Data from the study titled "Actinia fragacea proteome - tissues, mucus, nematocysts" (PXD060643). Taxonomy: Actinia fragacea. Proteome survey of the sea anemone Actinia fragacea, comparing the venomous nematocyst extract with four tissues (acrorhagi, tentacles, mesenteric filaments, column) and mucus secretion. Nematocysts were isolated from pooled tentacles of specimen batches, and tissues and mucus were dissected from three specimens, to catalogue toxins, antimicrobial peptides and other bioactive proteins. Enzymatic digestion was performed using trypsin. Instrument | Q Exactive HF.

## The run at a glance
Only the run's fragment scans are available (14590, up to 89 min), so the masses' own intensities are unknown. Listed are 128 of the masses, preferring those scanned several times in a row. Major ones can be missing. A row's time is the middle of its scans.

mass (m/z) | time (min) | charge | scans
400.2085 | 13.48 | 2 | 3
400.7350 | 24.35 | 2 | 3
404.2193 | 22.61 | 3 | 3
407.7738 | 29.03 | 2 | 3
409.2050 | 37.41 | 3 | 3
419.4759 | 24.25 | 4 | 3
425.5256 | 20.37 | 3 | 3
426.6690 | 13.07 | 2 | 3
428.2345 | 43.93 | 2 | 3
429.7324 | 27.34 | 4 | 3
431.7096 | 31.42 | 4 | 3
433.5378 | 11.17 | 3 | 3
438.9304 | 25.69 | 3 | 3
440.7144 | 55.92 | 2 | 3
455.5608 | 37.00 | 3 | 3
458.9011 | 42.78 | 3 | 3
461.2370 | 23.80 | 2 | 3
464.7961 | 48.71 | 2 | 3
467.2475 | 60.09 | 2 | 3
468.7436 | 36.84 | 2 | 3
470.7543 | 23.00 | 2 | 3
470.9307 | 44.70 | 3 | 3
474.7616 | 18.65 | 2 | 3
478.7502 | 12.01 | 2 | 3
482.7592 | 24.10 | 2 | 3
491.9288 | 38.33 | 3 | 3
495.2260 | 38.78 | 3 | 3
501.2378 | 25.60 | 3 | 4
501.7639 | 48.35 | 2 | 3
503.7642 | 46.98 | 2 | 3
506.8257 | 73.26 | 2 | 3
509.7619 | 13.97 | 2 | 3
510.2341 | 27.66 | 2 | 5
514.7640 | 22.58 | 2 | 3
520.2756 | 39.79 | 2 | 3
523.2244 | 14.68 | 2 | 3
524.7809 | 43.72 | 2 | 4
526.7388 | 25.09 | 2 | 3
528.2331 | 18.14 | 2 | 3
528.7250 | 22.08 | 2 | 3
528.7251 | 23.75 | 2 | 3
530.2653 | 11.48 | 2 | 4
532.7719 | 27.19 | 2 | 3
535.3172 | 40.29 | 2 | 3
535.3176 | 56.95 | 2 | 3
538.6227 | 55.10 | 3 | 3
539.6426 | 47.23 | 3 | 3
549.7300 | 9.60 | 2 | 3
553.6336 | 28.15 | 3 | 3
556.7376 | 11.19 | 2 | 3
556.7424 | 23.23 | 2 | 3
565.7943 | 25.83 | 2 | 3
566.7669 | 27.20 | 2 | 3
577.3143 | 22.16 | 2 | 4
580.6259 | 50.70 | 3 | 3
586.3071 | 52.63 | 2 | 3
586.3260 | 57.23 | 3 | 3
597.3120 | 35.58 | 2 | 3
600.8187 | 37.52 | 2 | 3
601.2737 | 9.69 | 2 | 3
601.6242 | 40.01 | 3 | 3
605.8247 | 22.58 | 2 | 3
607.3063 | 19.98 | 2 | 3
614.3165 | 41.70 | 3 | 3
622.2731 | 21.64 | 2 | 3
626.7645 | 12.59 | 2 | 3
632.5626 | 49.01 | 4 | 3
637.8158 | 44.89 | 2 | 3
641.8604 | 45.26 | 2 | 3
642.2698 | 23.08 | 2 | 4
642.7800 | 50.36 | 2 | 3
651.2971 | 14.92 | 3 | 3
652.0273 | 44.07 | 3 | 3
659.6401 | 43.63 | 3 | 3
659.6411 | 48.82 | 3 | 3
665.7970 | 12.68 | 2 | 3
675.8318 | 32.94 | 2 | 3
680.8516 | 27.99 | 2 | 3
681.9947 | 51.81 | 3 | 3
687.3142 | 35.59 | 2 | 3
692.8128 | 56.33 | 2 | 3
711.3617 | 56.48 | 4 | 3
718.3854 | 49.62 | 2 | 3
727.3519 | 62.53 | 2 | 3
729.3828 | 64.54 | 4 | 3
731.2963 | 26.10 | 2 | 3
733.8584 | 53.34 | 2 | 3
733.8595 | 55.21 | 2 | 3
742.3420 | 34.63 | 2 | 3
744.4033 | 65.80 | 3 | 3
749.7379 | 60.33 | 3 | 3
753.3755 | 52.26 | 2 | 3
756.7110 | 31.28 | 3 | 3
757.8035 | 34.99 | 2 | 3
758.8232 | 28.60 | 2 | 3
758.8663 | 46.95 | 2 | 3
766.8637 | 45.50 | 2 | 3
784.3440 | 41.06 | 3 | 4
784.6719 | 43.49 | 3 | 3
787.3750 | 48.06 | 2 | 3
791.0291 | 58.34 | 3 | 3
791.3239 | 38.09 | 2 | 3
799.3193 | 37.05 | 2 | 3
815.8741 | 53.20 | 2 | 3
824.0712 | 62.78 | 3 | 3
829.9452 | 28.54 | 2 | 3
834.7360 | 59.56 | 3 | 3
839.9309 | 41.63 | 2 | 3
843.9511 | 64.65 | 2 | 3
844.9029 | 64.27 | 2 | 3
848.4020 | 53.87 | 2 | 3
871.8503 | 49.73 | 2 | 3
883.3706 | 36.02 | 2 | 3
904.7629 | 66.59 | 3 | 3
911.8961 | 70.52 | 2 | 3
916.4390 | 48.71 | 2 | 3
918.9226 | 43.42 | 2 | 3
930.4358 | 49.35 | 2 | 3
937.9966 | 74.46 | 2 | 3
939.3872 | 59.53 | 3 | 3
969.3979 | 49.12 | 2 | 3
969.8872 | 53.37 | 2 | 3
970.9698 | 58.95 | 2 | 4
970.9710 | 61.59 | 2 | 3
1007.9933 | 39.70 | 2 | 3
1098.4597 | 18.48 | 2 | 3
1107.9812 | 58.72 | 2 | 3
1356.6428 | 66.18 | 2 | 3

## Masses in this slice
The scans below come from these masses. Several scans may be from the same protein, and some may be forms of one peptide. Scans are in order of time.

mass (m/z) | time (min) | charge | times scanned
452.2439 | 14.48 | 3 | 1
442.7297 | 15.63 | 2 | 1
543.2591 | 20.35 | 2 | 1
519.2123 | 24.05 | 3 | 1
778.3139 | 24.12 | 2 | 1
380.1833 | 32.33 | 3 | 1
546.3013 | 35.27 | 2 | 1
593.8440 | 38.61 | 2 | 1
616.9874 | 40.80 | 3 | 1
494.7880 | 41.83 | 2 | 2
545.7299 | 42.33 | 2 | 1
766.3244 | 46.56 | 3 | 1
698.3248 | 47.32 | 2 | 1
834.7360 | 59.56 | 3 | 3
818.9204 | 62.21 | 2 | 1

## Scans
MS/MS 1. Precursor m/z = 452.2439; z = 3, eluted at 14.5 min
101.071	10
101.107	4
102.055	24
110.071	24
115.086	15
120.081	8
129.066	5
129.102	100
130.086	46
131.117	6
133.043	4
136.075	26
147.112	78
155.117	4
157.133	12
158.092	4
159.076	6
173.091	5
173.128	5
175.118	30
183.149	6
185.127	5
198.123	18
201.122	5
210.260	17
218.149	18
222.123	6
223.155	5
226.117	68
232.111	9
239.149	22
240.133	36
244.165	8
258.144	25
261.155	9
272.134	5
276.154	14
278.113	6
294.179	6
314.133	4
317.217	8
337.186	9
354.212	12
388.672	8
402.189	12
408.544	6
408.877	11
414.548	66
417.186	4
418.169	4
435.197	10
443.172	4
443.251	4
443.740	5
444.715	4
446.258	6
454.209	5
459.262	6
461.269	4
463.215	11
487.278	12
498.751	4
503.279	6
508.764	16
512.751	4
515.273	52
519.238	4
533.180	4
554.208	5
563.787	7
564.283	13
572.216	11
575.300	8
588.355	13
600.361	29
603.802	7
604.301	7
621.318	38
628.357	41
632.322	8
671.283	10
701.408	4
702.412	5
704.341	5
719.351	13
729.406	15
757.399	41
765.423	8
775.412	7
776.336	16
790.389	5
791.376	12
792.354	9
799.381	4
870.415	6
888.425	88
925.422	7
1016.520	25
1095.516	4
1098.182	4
Labelled peaks: 147.112 = y1 | 218.149 = y2 | 317.217 = y3 | 446.258 = y4 | 575.300 = y5 | 704.341 = y6 | 791.376 = y7 | 888.425 = y8 | 444.715 = y8++ | 1016.520 = y9 | 508.764 = y9++ | 621.318 = y11++ | 414.548 = y11+++ | 129.102 = y1-H2O | 130.086 = y1-NH3 | 201.122 = y2-NH3 | 870.415 = y8-H2O | 563.787 = y10-H2O++ | 564.283 = y10-NH3++ | 183.149 = a2 | 314.133 = int(PSE) | 354.212 = int(PQK) | 443.172 = int(PSEE) | 572.216 = int(PSEEE) | 671.283 = int(PSEEEV) | 101.071 = imm Q | 101.107 = imm K | 102.055 = imm E
Best candidate: IPQKPSEEEVAK
Probability: 99%
Runners-up: none

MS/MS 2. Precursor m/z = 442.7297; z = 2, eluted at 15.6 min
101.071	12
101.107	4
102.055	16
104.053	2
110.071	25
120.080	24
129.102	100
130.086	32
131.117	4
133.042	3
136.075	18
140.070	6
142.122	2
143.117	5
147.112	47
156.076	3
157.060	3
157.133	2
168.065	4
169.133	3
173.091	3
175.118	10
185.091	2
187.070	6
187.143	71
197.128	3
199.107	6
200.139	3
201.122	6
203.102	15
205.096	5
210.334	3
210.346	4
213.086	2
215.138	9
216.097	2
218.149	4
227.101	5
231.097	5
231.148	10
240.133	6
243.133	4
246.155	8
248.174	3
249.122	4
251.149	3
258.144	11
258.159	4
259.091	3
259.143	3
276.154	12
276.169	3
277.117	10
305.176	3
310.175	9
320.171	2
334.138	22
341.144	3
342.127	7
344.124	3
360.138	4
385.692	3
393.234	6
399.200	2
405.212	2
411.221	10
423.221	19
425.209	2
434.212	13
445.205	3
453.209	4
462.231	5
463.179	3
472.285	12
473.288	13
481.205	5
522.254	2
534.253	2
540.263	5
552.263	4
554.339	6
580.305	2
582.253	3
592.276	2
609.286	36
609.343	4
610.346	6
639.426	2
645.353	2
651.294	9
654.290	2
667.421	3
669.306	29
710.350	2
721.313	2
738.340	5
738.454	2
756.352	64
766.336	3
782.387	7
Labelled peaks: 147.112 = y1 | 276.154 = y2 | 423.221 = y3 | 552.263 = y4 | 609.286 = y5 | 756.352 = y6 | 276.169 = b2 | 462.231 = b4 | 738.340 = b6 | 129.102 = y1-H2O | 130.086 = y1-NH3 | 258.144 = y2-H2O | 405.212 = y3-H2O | 534.253 = y4-H2O | 258.159 = b2-H2O | 259.143 = b2-NH3 | 445.205 = b4-NH3 | 592.276 = b5-NH3 | 721.313 = b6-NH3 | 101.107 = a1 | 248.174 = a2 | 710.350 = a6 | 434.212 = prec-NH3++ | 334.138 = int(FGE) | 463.179 = int(GEFE) | 481.205 = int(FGEF) | 102.055 = imm E | 120.080 = imm F
Best candidate: KFGEFEK
Probability: 99%
Runners-up: none

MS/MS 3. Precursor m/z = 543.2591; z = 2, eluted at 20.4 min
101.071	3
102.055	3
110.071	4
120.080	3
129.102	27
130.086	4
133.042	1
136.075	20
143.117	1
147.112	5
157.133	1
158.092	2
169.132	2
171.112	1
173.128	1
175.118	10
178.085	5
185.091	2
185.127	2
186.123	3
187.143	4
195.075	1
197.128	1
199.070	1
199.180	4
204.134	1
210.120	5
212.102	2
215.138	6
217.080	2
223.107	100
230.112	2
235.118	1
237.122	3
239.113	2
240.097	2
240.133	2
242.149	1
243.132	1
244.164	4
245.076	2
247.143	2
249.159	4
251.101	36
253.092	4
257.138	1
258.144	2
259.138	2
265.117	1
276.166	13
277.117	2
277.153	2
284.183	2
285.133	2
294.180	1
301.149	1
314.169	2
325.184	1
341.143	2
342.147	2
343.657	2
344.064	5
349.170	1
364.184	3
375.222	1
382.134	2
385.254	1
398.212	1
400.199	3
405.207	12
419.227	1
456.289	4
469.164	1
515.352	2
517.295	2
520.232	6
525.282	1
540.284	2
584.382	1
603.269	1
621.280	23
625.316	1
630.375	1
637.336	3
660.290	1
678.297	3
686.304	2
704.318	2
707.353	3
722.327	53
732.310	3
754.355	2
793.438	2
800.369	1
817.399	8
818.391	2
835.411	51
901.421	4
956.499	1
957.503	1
Labelled peaks: 175.118 = y1 | 276.166 = y2 | 405.207 = y3 | 520.232 = y4 | 621.280 = y5 | 722.327 = y6 | 835.411 = y7 | 251.101 = b2 | 364.184 = b3 | 158.092 = y1-NH3 | 259.138 = y2-NH3 | 603.269 = y5-H2O | 704.318 = y6-H2O | 817.399 = y7-H2O | 818.391 = y7-NH3 | 223.107 = a2 | 187.143 = int(LT-CO) | 197.128 = int(LT-H2O) | 199.070 = int(TD-H2O) | 215.138 = int(LT) | 217.080 = int(TD) | 245.076 = int(DE) | 249.159 = int(YL-CO) | 277.153 = int(YL) | 102.055 = imm E | 136.075 = imm Y
Best candidate: SYLTTDETR
Probability: 99%
Runners-up: none

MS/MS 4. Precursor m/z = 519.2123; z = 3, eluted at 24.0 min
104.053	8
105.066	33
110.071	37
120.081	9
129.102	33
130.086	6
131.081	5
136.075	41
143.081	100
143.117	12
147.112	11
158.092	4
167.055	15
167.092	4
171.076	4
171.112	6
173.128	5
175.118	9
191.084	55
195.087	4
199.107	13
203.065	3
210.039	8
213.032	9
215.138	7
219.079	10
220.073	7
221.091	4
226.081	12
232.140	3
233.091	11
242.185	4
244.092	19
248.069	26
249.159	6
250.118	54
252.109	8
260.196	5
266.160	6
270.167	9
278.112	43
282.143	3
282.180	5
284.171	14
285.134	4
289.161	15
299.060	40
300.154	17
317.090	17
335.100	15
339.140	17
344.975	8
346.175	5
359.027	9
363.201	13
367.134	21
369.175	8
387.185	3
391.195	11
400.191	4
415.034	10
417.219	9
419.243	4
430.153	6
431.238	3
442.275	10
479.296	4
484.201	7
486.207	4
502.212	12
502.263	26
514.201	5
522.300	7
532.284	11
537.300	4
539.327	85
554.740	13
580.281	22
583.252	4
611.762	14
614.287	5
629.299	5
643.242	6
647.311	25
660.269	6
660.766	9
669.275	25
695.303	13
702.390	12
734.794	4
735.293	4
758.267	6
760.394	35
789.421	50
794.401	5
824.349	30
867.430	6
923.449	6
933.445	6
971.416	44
Labelled peaks: 175.118 = y1 | 232.140 = y2 | 289.161 = y3 | 417.219 = y4 | 580.281 = y5 | 695.303 = y6 | 824.349 = y7 | 971.416 = y8 | 486.207 = y8++ | 554.740 = y9++ | 583.252 = y10++ | 611.762 = y11++ | 669.275 = y12++ | 734.794 = y13++ | 219.079 = b2 | 158.092 = y1-NH3 | 400.191 = y4-NH3 | 660.269 = y12-H2O++ | 660.766 = y12-NH3++ | 191.084 = a2 | 252.109 = int(GGH) | 367.134 = int(DGGH) | 104.053 = imm M | 110.071 = imm H | 120.081 = imm F | 136.075 = imm Y | 735.293 = y13++ M+1
Best candidate: SMDGGHFEDYQGGR
Probability: 99%
Runners-up: none

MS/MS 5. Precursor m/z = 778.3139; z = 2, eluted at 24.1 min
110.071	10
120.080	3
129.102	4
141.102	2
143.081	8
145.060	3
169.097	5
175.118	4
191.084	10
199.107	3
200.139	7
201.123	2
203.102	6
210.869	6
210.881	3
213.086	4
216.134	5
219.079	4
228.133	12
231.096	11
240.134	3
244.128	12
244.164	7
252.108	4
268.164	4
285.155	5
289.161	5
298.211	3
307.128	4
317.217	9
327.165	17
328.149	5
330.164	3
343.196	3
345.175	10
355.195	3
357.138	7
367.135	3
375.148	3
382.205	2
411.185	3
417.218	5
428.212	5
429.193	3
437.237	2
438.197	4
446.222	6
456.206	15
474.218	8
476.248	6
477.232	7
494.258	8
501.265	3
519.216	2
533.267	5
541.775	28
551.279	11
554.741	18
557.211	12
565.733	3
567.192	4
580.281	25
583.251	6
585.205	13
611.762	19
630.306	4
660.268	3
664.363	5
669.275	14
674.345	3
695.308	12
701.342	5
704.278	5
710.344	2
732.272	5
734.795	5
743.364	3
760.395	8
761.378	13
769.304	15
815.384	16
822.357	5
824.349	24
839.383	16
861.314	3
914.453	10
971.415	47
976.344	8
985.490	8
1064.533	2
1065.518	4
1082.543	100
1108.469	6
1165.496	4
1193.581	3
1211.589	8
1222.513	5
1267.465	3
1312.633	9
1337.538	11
The same neutral mass as scan 4, in a different charge state and at about the same time. The peaks in common include scan 4's y6, y7, y8, y9++, y10++, y11++, y12++ and y13++.
Labelled peaks: 175.118 = y1 | 289.161 = y3 | 417.218 = y4 | 580.281 = y5 | 695.308 = y6 | 824.349 = y7 | 971.415 = y8 | 1108.469 = y9 | 554.741 = y9++ | 1165.496 = y10 | 583.251 = y10++ | 1222.513 = y11 | 611.762 = y11++ | 1337.538 = y12 | 669.275 = y12++ | 734.795 = y13++ | 219.079 = b2 | 585.205 = b6 | 732.272 = b7 | 861.314 = b8 | 976.344 = b9 | 1267.465 = b11 | 660.268 = y12-H2O++ | 567.192 = b6-H2O | 191.084 = a2 | 557.211 = a6 | 704.278 = a7 | 769.304 = prec-H2O++ | 252.108 = int(GGH) | 367.135 = int(DGGH) | 110.071 = imm H | 120.080 = imm F
Best candidate: SMDGGHFEDYQGGR
Probability: 99%
Runners-up: none

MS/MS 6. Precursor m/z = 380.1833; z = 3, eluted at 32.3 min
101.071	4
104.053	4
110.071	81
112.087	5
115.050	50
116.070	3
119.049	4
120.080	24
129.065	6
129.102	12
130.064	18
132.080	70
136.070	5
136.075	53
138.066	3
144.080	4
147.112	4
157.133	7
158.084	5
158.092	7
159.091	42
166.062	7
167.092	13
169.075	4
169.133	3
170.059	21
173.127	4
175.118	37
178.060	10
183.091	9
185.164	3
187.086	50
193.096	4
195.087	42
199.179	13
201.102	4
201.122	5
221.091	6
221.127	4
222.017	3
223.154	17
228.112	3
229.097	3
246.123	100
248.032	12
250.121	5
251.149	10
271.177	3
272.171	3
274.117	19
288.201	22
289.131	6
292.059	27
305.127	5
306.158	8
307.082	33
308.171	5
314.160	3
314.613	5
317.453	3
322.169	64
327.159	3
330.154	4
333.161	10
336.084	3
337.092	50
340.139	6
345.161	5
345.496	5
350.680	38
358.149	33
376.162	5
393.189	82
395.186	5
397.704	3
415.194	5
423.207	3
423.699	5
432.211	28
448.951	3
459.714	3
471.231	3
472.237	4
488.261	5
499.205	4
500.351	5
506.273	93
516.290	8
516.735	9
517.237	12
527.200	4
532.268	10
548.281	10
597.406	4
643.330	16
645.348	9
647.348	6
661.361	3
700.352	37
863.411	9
Labelled peaks: 175.118 = y1 | 306.158 = y2 | 393.189 = y3 | 506.273 = y4 | 643.330 = y5 | 322.169 = y5++ | 700.352 = y6 | 350.680 = y6++ | 863.411 = y7 | 432.211 = y7++ | 274.117 = b2 | 158.092 = y1-NH3 | 289.131 = y2-NH3 | 376.162 = y3-NH3 | 488.261 = y4-H2O | 423.207 = y7-H2O++ | 423.699 = y7-NH3++ | 516.735 = y8-NH3++ | 246.123 = a2 | 167.092 = int(GH-CO) | 173.127 = int(IS-CO) | 193.096 = int(YG-CO) | 195.087 = int(GH) | 201.122 = int(IS) | 221.091 = int(YG) | 223.154 = int(HI-CO) | 251.149 = int(HI) | 308.171 = int(GHI) | 358.149 = int(YGH) | 471.231 = int(YGHI) | 104.053 = imm M | 110.071 = imm H | 112.087 = imm R-NH3 | 136.075 = imm Y | 159.091 = imm W | 517.237 = y8-NH3++ M+1
Best candidate: SWYGHISMR isolated at M+2
Probability: 99%
Runners-up: none

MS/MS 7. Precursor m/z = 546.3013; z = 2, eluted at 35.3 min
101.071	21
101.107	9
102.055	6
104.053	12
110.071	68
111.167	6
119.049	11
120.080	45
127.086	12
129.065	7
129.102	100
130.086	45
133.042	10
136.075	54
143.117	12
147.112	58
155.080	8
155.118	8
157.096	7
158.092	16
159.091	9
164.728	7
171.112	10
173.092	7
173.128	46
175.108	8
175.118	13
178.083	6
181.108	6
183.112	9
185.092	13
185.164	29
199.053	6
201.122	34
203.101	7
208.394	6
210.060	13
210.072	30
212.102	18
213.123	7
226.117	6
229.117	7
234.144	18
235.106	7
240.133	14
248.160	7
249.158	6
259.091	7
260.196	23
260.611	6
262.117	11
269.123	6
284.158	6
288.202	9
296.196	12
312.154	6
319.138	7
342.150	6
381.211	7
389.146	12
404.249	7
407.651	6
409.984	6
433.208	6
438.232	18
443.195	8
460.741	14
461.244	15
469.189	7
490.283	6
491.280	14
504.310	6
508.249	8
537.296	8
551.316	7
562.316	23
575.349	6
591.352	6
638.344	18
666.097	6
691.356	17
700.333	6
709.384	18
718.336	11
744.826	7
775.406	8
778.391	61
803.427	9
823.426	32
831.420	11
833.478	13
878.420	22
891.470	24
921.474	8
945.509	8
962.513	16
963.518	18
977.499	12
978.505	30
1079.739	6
Labelled peaks: 147.112 = y1 | 260.196 = y2 | 404.249 = y4 | 491.280 = y5 | 562.316 = y6 | 691.356 = y7 | 778.391 = y8 | 891.470 = y9 | 978.505 = y10 | 201.122 = b2 | 129.102 = y1-H2O | 130.086 = y1-NH3 | 183.112 = b2-H2O | 296.196 = b3-H2O | 173.128 = a2 | 537.296 = prec-H2O++ | 101.107 = imm K | 102.055 = imm E
Best candidate: LSLSEASSGLK
Probability: 99%
Runners-up: none

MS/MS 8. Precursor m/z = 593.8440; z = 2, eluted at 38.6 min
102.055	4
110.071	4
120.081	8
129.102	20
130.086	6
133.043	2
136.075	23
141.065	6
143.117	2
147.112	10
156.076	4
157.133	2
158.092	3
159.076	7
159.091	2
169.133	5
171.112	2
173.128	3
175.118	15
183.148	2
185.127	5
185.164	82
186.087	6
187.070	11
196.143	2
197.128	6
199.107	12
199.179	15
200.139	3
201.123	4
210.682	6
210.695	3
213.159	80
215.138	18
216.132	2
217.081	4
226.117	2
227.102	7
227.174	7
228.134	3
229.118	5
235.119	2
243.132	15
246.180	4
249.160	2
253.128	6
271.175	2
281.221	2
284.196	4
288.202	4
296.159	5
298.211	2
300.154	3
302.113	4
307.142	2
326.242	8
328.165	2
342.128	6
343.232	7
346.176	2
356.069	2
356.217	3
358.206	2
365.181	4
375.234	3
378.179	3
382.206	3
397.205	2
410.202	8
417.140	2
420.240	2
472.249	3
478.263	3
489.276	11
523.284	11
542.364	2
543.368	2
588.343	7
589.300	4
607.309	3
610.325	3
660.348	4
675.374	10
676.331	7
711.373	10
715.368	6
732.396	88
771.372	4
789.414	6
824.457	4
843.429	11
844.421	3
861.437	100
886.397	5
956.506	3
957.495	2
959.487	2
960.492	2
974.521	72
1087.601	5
Labelled peaks: 175.118 = y1 | 288.202 = y2 | 375.234 = y3 | 489.276 = y4 | 588.343 = y5 | 675.374 = y6 | 732.396 = y7 | 861.437 = y8 | 974.521 = y9 | 1087.601 = y10 | 213.159 = b2 | 326.242 = b3 | 158.092 = y1-NH3 | 271.175 = y2-NH3 | 358.206 = y3-NH3 | 472.249 = y4-NH3 | 715.368 = y7-NH3 | 843.429 = y8-H2O | 956.506 = y9-H2O | 957.495 = y9-NH3 | 185.164 = a2 | 159.076 = int(EG-CO) | 173.128 = int(SL-CO) | 187.070 = int(EG) | 199.179 = int(LI-CO) | 201.123 = int(SL) | 215.138 = int(IE-CO) | 227.174 = int(LI) | 243.132 = int(IE) | 300.154 = int(IEG) | 356.217 = int(LIE) | 102.055 = imm E
Best candidate: VLIEGSVNSLR
Probability: 99%
Runners-up: none

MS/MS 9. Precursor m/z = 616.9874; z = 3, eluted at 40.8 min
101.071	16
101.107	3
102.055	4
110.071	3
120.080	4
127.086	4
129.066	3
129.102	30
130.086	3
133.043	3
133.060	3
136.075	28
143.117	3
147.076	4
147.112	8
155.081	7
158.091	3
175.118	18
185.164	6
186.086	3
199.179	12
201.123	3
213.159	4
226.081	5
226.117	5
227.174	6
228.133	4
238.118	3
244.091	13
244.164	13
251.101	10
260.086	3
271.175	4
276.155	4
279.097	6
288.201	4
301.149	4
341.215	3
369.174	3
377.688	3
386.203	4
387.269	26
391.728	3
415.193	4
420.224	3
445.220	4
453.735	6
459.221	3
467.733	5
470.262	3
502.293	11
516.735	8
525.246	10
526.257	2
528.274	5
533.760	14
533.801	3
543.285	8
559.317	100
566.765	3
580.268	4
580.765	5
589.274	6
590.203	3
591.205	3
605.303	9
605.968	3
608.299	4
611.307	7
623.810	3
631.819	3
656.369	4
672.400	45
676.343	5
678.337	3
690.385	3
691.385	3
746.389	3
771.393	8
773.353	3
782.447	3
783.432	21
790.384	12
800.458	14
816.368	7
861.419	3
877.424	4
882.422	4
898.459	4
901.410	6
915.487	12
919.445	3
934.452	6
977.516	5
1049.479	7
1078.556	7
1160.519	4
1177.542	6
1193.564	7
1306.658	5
Labelled peaks: 175.118 = y1 | 288.201 = y2 | 387.269 = y3 | 502.293 = y4 | 559.317 = y5 | 672.400 = y6 | 800.458 = y7 | 915.487 = y8 | 1078.556 = y9 | 1193.564 = y10 | 1306.658 = y11 | 301.149 = b3 | 415.193 = b4 | 543.285 = b5 | 656.369 = b6 | 771.393 = b7 | 386.203 = b7++ | 934.452 = b8 | 467.733 = b8++ | 1049.479 = b9 | 525.246 = b9++ | 1177.542 = b10 | 589.274 = b10++ | 158.091 = y1-NH3 | 271.175 = y2-NH3 | 782.447 = y7-H2O | 783.432 = y7-NH3 | 391.728 = y7-H2O++ | 898.459 = y8-NH3 | 526.257 = b5-NH3 | 377.688 = b7-NH3++ | 459.221 = b8-NH3++ | 516.735 = b9-NH3++ | 1160.519 = b10-NH3 | 580.268 = b10-H2O++ | 580.765 = b10-NH3++ | 101.107 = a1 | 611.307 = prec-NH3+++ | 185.164 = int(VL-CO) | 213.159 = int(VL) | 244.091 = int(DQ) | 251.101 = int(DY-CO) | 279.097 = int(DY) | 101.071 = imm Q | 136.075 = imm Y
Best candidate: KGDNKIDYDQIGDVLR
Probability: 99%
Runners-up: none

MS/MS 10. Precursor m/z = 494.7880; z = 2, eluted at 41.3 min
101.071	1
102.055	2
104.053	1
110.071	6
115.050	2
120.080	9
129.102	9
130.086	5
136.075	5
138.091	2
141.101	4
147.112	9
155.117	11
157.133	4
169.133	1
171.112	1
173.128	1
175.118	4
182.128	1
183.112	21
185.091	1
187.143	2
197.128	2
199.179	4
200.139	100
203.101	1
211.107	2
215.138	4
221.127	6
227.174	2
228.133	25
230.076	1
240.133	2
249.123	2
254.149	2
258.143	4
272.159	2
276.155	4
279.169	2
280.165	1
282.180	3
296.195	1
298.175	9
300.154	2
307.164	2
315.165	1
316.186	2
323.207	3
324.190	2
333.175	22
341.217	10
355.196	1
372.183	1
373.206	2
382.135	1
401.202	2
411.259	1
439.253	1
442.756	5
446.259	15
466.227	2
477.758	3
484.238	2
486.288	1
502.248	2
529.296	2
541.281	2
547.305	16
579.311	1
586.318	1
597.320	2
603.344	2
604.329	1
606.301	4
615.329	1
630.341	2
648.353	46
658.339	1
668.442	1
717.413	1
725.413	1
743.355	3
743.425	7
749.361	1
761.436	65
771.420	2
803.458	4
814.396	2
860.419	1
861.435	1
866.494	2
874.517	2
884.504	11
Labelled peaks: 147.112 = y1 | 276.155 = y2 | 333.175 = y3 | 446.259 = y4 | 547.305 = y5 | 648.353 = y6 | 761.436 = y7 | 874.517 = y8 | 228.133 = b2 | 341.217 = b3 | 129.102 = y1-H2O | 130.086 = y1-NH3 | 258.143 = y2-H2O | 315.165 = y3-H2O | 529.296 = y5-H2O | 630.341 = y6-H2O | 743.425 = y7-H2O | 211.107 = b2-NH3 | 323.207 = b3-H2O | 324.190 = b3-NH3 | 200.139 = a2 | 171.112 = int(LG) | 185.091 = int(TT-H2O) | 187.143 = int(LT-CO) | 197.128 = int(LT-H2O) | 199.179 = int(LL-CO) | 203.101 = int(TT) | 215.138 = int(LT) | 227.174 = int(LL) | 254.149 = int(TLG-H2O) | 272.159 = int(TLG) | 298.175 = int(LTT-H2O) | 300.154 = int(LGE) | 316.186 = int(LTT) | 373.206 = int(TTLG) | 401.202 = int(TLGE) | 102.055 = imm E
Best candidate: NLLTTLGEK
Probability: 99%
Runners-up: none

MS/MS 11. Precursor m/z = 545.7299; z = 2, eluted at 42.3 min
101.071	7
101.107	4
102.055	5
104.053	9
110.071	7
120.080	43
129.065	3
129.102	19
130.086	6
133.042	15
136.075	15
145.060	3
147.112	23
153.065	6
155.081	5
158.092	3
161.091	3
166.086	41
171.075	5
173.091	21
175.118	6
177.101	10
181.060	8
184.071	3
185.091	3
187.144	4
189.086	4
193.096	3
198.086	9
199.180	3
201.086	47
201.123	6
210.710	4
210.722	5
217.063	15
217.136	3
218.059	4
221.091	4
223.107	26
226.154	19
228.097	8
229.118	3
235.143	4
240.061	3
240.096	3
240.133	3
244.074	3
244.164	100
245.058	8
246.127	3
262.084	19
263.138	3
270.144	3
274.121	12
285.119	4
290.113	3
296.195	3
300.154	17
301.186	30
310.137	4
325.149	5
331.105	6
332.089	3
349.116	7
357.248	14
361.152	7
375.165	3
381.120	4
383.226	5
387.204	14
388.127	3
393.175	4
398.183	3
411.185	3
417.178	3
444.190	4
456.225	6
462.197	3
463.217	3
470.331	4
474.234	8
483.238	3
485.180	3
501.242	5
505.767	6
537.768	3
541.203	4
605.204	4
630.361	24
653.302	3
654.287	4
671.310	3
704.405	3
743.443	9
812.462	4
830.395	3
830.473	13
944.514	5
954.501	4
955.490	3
Labelled peaks: 166.086 = y1 | 223.107 = y2 | 310.137 = y3 | 411.185 = y4 | 201.086 = b2 | 300.154 = b3 | 463.217 = b4 | 393.175 = y4-H2O | 173.091 = a2 | 331.105 = int(C[+57.0215]TS-H2O) | 349.116 = int(C[+57.0215]TS) | 381.120 = int(YGC[+57.0215]) | 102.055 = imm E | 120.080 = imm F | 133.042 = imm C(cam) | 136.075 = imm Y
Best candidate: AEVYGC[+57.0215]TSGF
Probability: 99%
Runners-up: none

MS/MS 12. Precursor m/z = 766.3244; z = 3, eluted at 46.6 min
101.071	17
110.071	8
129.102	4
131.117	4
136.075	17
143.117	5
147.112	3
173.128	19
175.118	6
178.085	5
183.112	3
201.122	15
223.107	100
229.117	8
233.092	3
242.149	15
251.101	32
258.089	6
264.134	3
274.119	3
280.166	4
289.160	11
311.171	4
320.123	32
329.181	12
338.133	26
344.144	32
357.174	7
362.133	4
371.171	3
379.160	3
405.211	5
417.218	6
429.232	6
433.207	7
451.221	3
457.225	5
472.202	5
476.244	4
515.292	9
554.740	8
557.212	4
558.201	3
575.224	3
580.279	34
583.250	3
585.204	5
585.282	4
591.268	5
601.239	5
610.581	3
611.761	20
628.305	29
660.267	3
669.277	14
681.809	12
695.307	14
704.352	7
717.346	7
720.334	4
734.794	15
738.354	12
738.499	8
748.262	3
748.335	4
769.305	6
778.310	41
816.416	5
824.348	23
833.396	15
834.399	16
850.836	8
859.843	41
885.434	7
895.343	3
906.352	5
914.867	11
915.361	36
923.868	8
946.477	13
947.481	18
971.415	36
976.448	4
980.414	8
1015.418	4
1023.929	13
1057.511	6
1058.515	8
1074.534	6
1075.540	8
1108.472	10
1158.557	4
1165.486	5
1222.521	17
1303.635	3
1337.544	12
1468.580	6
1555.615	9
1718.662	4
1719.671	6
Against scan 4, the neutral mass is about 741.34 Da heavier. Shared peaks include scan 4's y5, y6, y7, y8, y9++, y10++, y11++ and y12++.
Labelled peaks: 175.118 = y1 | 289.160 = y3 | 417.218 = y4 | 580.279 = y5 | 695.307 = y6 | 824.348 = y7 | 971.415 = y8 | 1108.472 = y9 | 554.740 = y9++ | 1165.486 = y10 | 583.250 = y10++ | 1222.521 = y11 | 611.761 = y11++ | 1337.544 = y12 | 669.277 = y12++ | 660.267 = y12-H2O++ | 379.160 = int(QYS) | 101.071 = imm Q | 110.071 = imm H | 136.075 = imm Y
Best candidate: TYAVQYSM[+15.9949]DGGHFEDYQGGR
Probability: 99%
Runners-up: none

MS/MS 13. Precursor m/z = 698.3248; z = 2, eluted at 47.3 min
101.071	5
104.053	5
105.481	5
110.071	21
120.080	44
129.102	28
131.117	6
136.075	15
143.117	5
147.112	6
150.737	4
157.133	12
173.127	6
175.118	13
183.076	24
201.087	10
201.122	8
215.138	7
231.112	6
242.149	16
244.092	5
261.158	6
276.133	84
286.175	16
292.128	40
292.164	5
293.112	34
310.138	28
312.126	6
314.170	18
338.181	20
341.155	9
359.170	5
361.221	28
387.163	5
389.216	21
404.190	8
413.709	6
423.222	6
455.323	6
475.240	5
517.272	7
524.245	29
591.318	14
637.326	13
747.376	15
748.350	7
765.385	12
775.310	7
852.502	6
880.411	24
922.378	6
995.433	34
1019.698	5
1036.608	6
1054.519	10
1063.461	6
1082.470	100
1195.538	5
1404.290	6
Labelled peaks: 175.118 = y1 | 338.181 = y2 | 524.245 = y4 | 637.326 = y5 | 765.385 = y6 | 880.411 = y7 | 995.433 = y8 | 1082.470 = y9 | 201.087 = b2 | 314.170 = b3 | 747.376 = y6-H2O | 183.076 = b2-H2O | 286.175 = a3 | 101.071 = imm Q | 136.075 = imm Y
Best candidate: [+42.0106]-SAISDDQIGEYR
Probability: 99%
Runners-up: none

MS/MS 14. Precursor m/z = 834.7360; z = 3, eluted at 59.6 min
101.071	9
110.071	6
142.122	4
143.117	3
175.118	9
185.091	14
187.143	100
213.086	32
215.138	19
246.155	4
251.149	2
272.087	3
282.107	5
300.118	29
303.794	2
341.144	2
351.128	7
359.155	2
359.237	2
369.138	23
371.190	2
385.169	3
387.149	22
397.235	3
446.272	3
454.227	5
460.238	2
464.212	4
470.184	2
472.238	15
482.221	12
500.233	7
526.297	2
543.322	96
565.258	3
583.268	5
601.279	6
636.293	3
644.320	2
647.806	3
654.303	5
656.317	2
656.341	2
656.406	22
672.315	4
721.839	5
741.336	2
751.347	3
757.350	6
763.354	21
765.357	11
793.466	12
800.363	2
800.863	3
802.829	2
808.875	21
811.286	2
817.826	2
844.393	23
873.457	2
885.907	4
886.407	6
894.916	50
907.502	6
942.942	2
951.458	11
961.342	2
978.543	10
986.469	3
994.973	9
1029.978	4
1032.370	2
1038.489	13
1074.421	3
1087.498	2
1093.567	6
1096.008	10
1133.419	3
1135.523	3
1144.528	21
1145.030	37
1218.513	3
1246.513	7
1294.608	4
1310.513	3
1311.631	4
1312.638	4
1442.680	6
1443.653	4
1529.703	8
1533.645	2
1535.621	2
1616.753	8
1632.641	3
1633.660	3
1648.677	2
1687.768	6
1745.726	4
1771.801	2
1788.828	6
Labelled peaks: 175.118 = y1 | 246.155 = y2 | 1311.631 = y11 | 656.317 = y11++ | 1442.680 = y12 | 721.839 = y12++ | 1529.703 = y13 | 765.357 = y13++ | 1616.753 = y14 | 808.875 = y14++ | 1687.768 = y15 | 844.393 = y15++ | 1788.828 = y16 | 894.916 = y16++ | 951.458 = y17++ | 994.973 = y18++ | 1038.489 = y19++ | 1096.008 = y20++ | 1144.528 = y21++ | 763.354 = y21+++ | 215.138 = b2 | 601.279 = b6 | 656.341 = y6-NH3 | 454.227 = y8-NH3++ | 1294.608 = y11-NH3 | 647.806 = y11-NH3++ | 800.363 = y14-NH3++ | 1771.801 = y16-NH3 | 885.907 = y16-H2O++ | 886.407 = y16-NH3++ | 942.942 = y17-NH3++ | 986.469 = y18-NH3++ | 1029.978 = y19-NH3++ | 1087.498 = y20-NH3++ | 1135.523 = y21-H2O++ | 583.268 = b6-H2O | 187.143 = a2 | 185.091 = int(SP) | 213.086 = int(PD) | 282.107 = int(PDS-H2O) | 300.118 = int(PDS) | 387.149 = int(PDSS) | 500.233 = int(PDSSI) | 110.071 = imm H | 800.863 = y14-NH3++ M+1 | 1145.030 = y21++ M+1 | 1312.638 = y11 M+1
Best candidate: TIPDSSITASSMW[+15.9949]NANHSPSRAR
Probability: 50%
Runners-up: TIPDSSITASSMWNANH[+15.9949]SPSRAR, 25%; TIPDSSITASSM[+15.9949]WNANHSPSRAR, 10%; something else, 15%

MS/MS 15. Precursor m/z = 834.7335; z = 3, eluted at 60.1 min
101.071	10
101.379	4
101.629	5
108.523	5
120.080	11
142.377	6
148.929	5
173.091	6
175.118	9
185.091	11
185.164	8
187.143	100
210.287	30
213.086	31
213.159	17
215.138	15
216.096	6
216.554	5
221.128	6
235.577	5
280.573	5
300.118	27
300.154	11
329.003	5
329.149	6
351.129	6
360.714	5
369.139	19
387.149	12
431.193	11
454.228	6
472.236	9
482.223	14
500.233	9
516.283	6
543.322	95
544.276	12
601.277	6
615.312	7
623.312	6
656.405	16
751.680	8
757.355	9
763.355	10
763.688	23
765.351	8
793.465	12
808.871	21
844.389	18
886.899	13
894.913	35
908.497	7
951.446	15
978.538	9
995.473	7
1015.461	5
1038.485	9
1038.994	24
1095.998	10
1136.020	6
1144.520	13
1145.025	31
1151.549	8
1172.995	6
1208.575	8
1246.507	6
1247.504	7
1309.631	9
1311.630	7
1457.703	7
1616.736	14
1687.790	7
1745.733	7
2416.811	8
Labelled peaks: 175.118 = y1 | 765.351 = y13++ | 1616.736 = y14 | 808.871 = y14++ | 1687.790 = y15 | 844.389 = y15++ | 894.913 = y16++ | 951.446 = y17++ | 1038.485 = y19++ | 1095.998 = y20++ | 1144.520 = y21++ | 763.355 = y21+++ | 215.138 = b2 | 601.277 = b6 | 454.228 = y8-NH3++ | 1136.020 = y21-NH3++ | 187.143 = a2 | 300.118 = int(PDS) | 387.149 = int(PDSS) | 500.233 = int(PDSSI) | 763.688 = y21+++ M+1 | 1145.025 = y21++ M+1
Best candidate: TIPDSSITASSM[+15.9949]WNANHSPSRAR
Probability: 85%
Runners-up: something else, 15%

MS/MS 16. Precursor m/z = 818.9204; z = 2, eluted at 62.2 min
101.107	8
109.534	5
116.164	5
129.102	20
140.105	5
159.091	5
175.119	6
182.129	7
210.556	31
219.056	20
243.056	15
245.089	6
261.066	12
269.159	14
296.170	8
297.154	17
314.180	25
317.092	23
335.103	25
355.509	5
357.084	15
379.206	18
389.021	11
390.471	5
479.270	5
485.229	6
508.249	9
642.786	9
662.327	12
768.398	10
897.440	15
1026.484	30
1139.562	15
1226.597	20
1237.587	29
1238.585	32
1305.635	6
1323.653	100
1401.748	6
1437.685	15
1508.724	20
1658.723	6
Labelled peaks: 175.119 = y1 | 379.206 = y3 | 508.249 = y4 | 768.398 = y6 | 897.440 = y7 | 1026.484 = y8 | 1139.562 = y9 | 1226.597 = y10 | 1323.653 = y11 | 662.327 = y11++ | 1437.685 = y12 | 1508.724 = y13 | 314.180 = b3 | 1305.635 = y11-H2O | 182.129 = b2-H2O | 296.170 = b3-H2O | 297.154 = b3-NH3 | 101.107 = a1
Best candidate: KANPSLEEFIEGFR
Probability: 99%
Runners-up: none

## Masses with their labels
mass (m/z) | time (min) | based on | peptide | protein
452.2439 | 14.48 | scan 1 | IPQKPSEEEVAK | Neutral and basic amino acid transport protein rBAT-like (A0A6P8ITS1)
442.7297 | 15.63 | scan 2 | KFGEFEK | Collagen alpha-1(XII) chain-like (A0A6P8IFA0)
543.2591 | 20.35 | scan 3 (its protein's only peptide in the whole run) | SYLTTDETR | Snake venom metalloproteinase H4-like (A0A6P8J2T2) (rests on one peptide)
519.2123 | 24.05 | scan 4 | SMDGGHFEDYQGGR | Uncharacterized protein LOC116298543 (A0A6P8ICS9)
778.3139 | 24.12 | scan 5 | SMDGGHFEDYQGGR | Uncharacterized protein LOC116298543 (A0A6P8ICS9)
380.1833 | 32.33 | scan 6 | SWYGHISMR isolated at M+2 | Uncharacterized protein LOC116298543 (A0A6P8ICS9)
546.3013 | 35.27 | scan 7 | LSLSEASSGLK | Collagen alpha-1(XII) chain-like (A0A6P8IFA0)
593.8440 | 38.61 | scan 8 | VLIEGSVNSLR | Actin-related protein 2/3 complex subunit 4 (A0A6P8HZG8)
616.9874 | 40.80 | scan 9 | KGDNKIDYDQIGDVLR | Myosin-2 essential light chain-like (A0A6P8I212)
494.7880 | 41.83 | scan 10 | NLLTTLGEK | Myosin-2 essential light chain-like (A0A6P8I212)
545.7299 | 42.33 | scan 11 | AEVYGC[+57.0215]TSGF | Uncharacterized protein LOC116298543 (A0A6P8ICS9)
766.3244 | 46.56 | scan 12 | TYAVQYSM[+15.9949]DGGHFEDYQGGR | Uncharacterized protein LOC116298543 (A0A6P8ICS9)
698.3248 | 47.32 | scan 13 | [+42.0106]-SAISDDQIGEYR | Myosin-2 essential light chain-like (A0A6P8I212)
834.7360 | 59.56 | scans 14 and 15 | TIPDSSITASSM[+15.9949]WNANHSPSRAR | Uncharacterized protein LOC116298543 (A0A6P8ICS9)
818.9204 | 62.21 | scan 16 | KANPSLEEFIEGFR | Myosin-2 essential light chain-like (A0A6P8I212)

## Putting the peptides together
- Scans 2 and 7: 2 peptides of Collagen alpha-1(XII) chain-like (LOC116300634, A0A6P8IFA0, Actinia tenebrosa). These scans cover residues 158-168 and 207-213 of its 216 residues.
- Scans 4, 5, 6, 11, 12, 14 and 15: 5 peptides of Uncharacterized protein LOC116298543 (LOC116298543, A0A6P8ICS9, Actinia tenebrosa). These scans cover residues 1628-1650, 1701-1720, 1751-1759 and 1917-1926 of its 2433 residues.
- Scans 9, 10, 13 and 16: 4 peptides of Myosin-2 essential light chain-like (LOC116297489, A0A6P8I212, Actinia tenebrosa). These scans cover residues 2-13, 22-37, 76-89 and 106-114 of its 146 residues.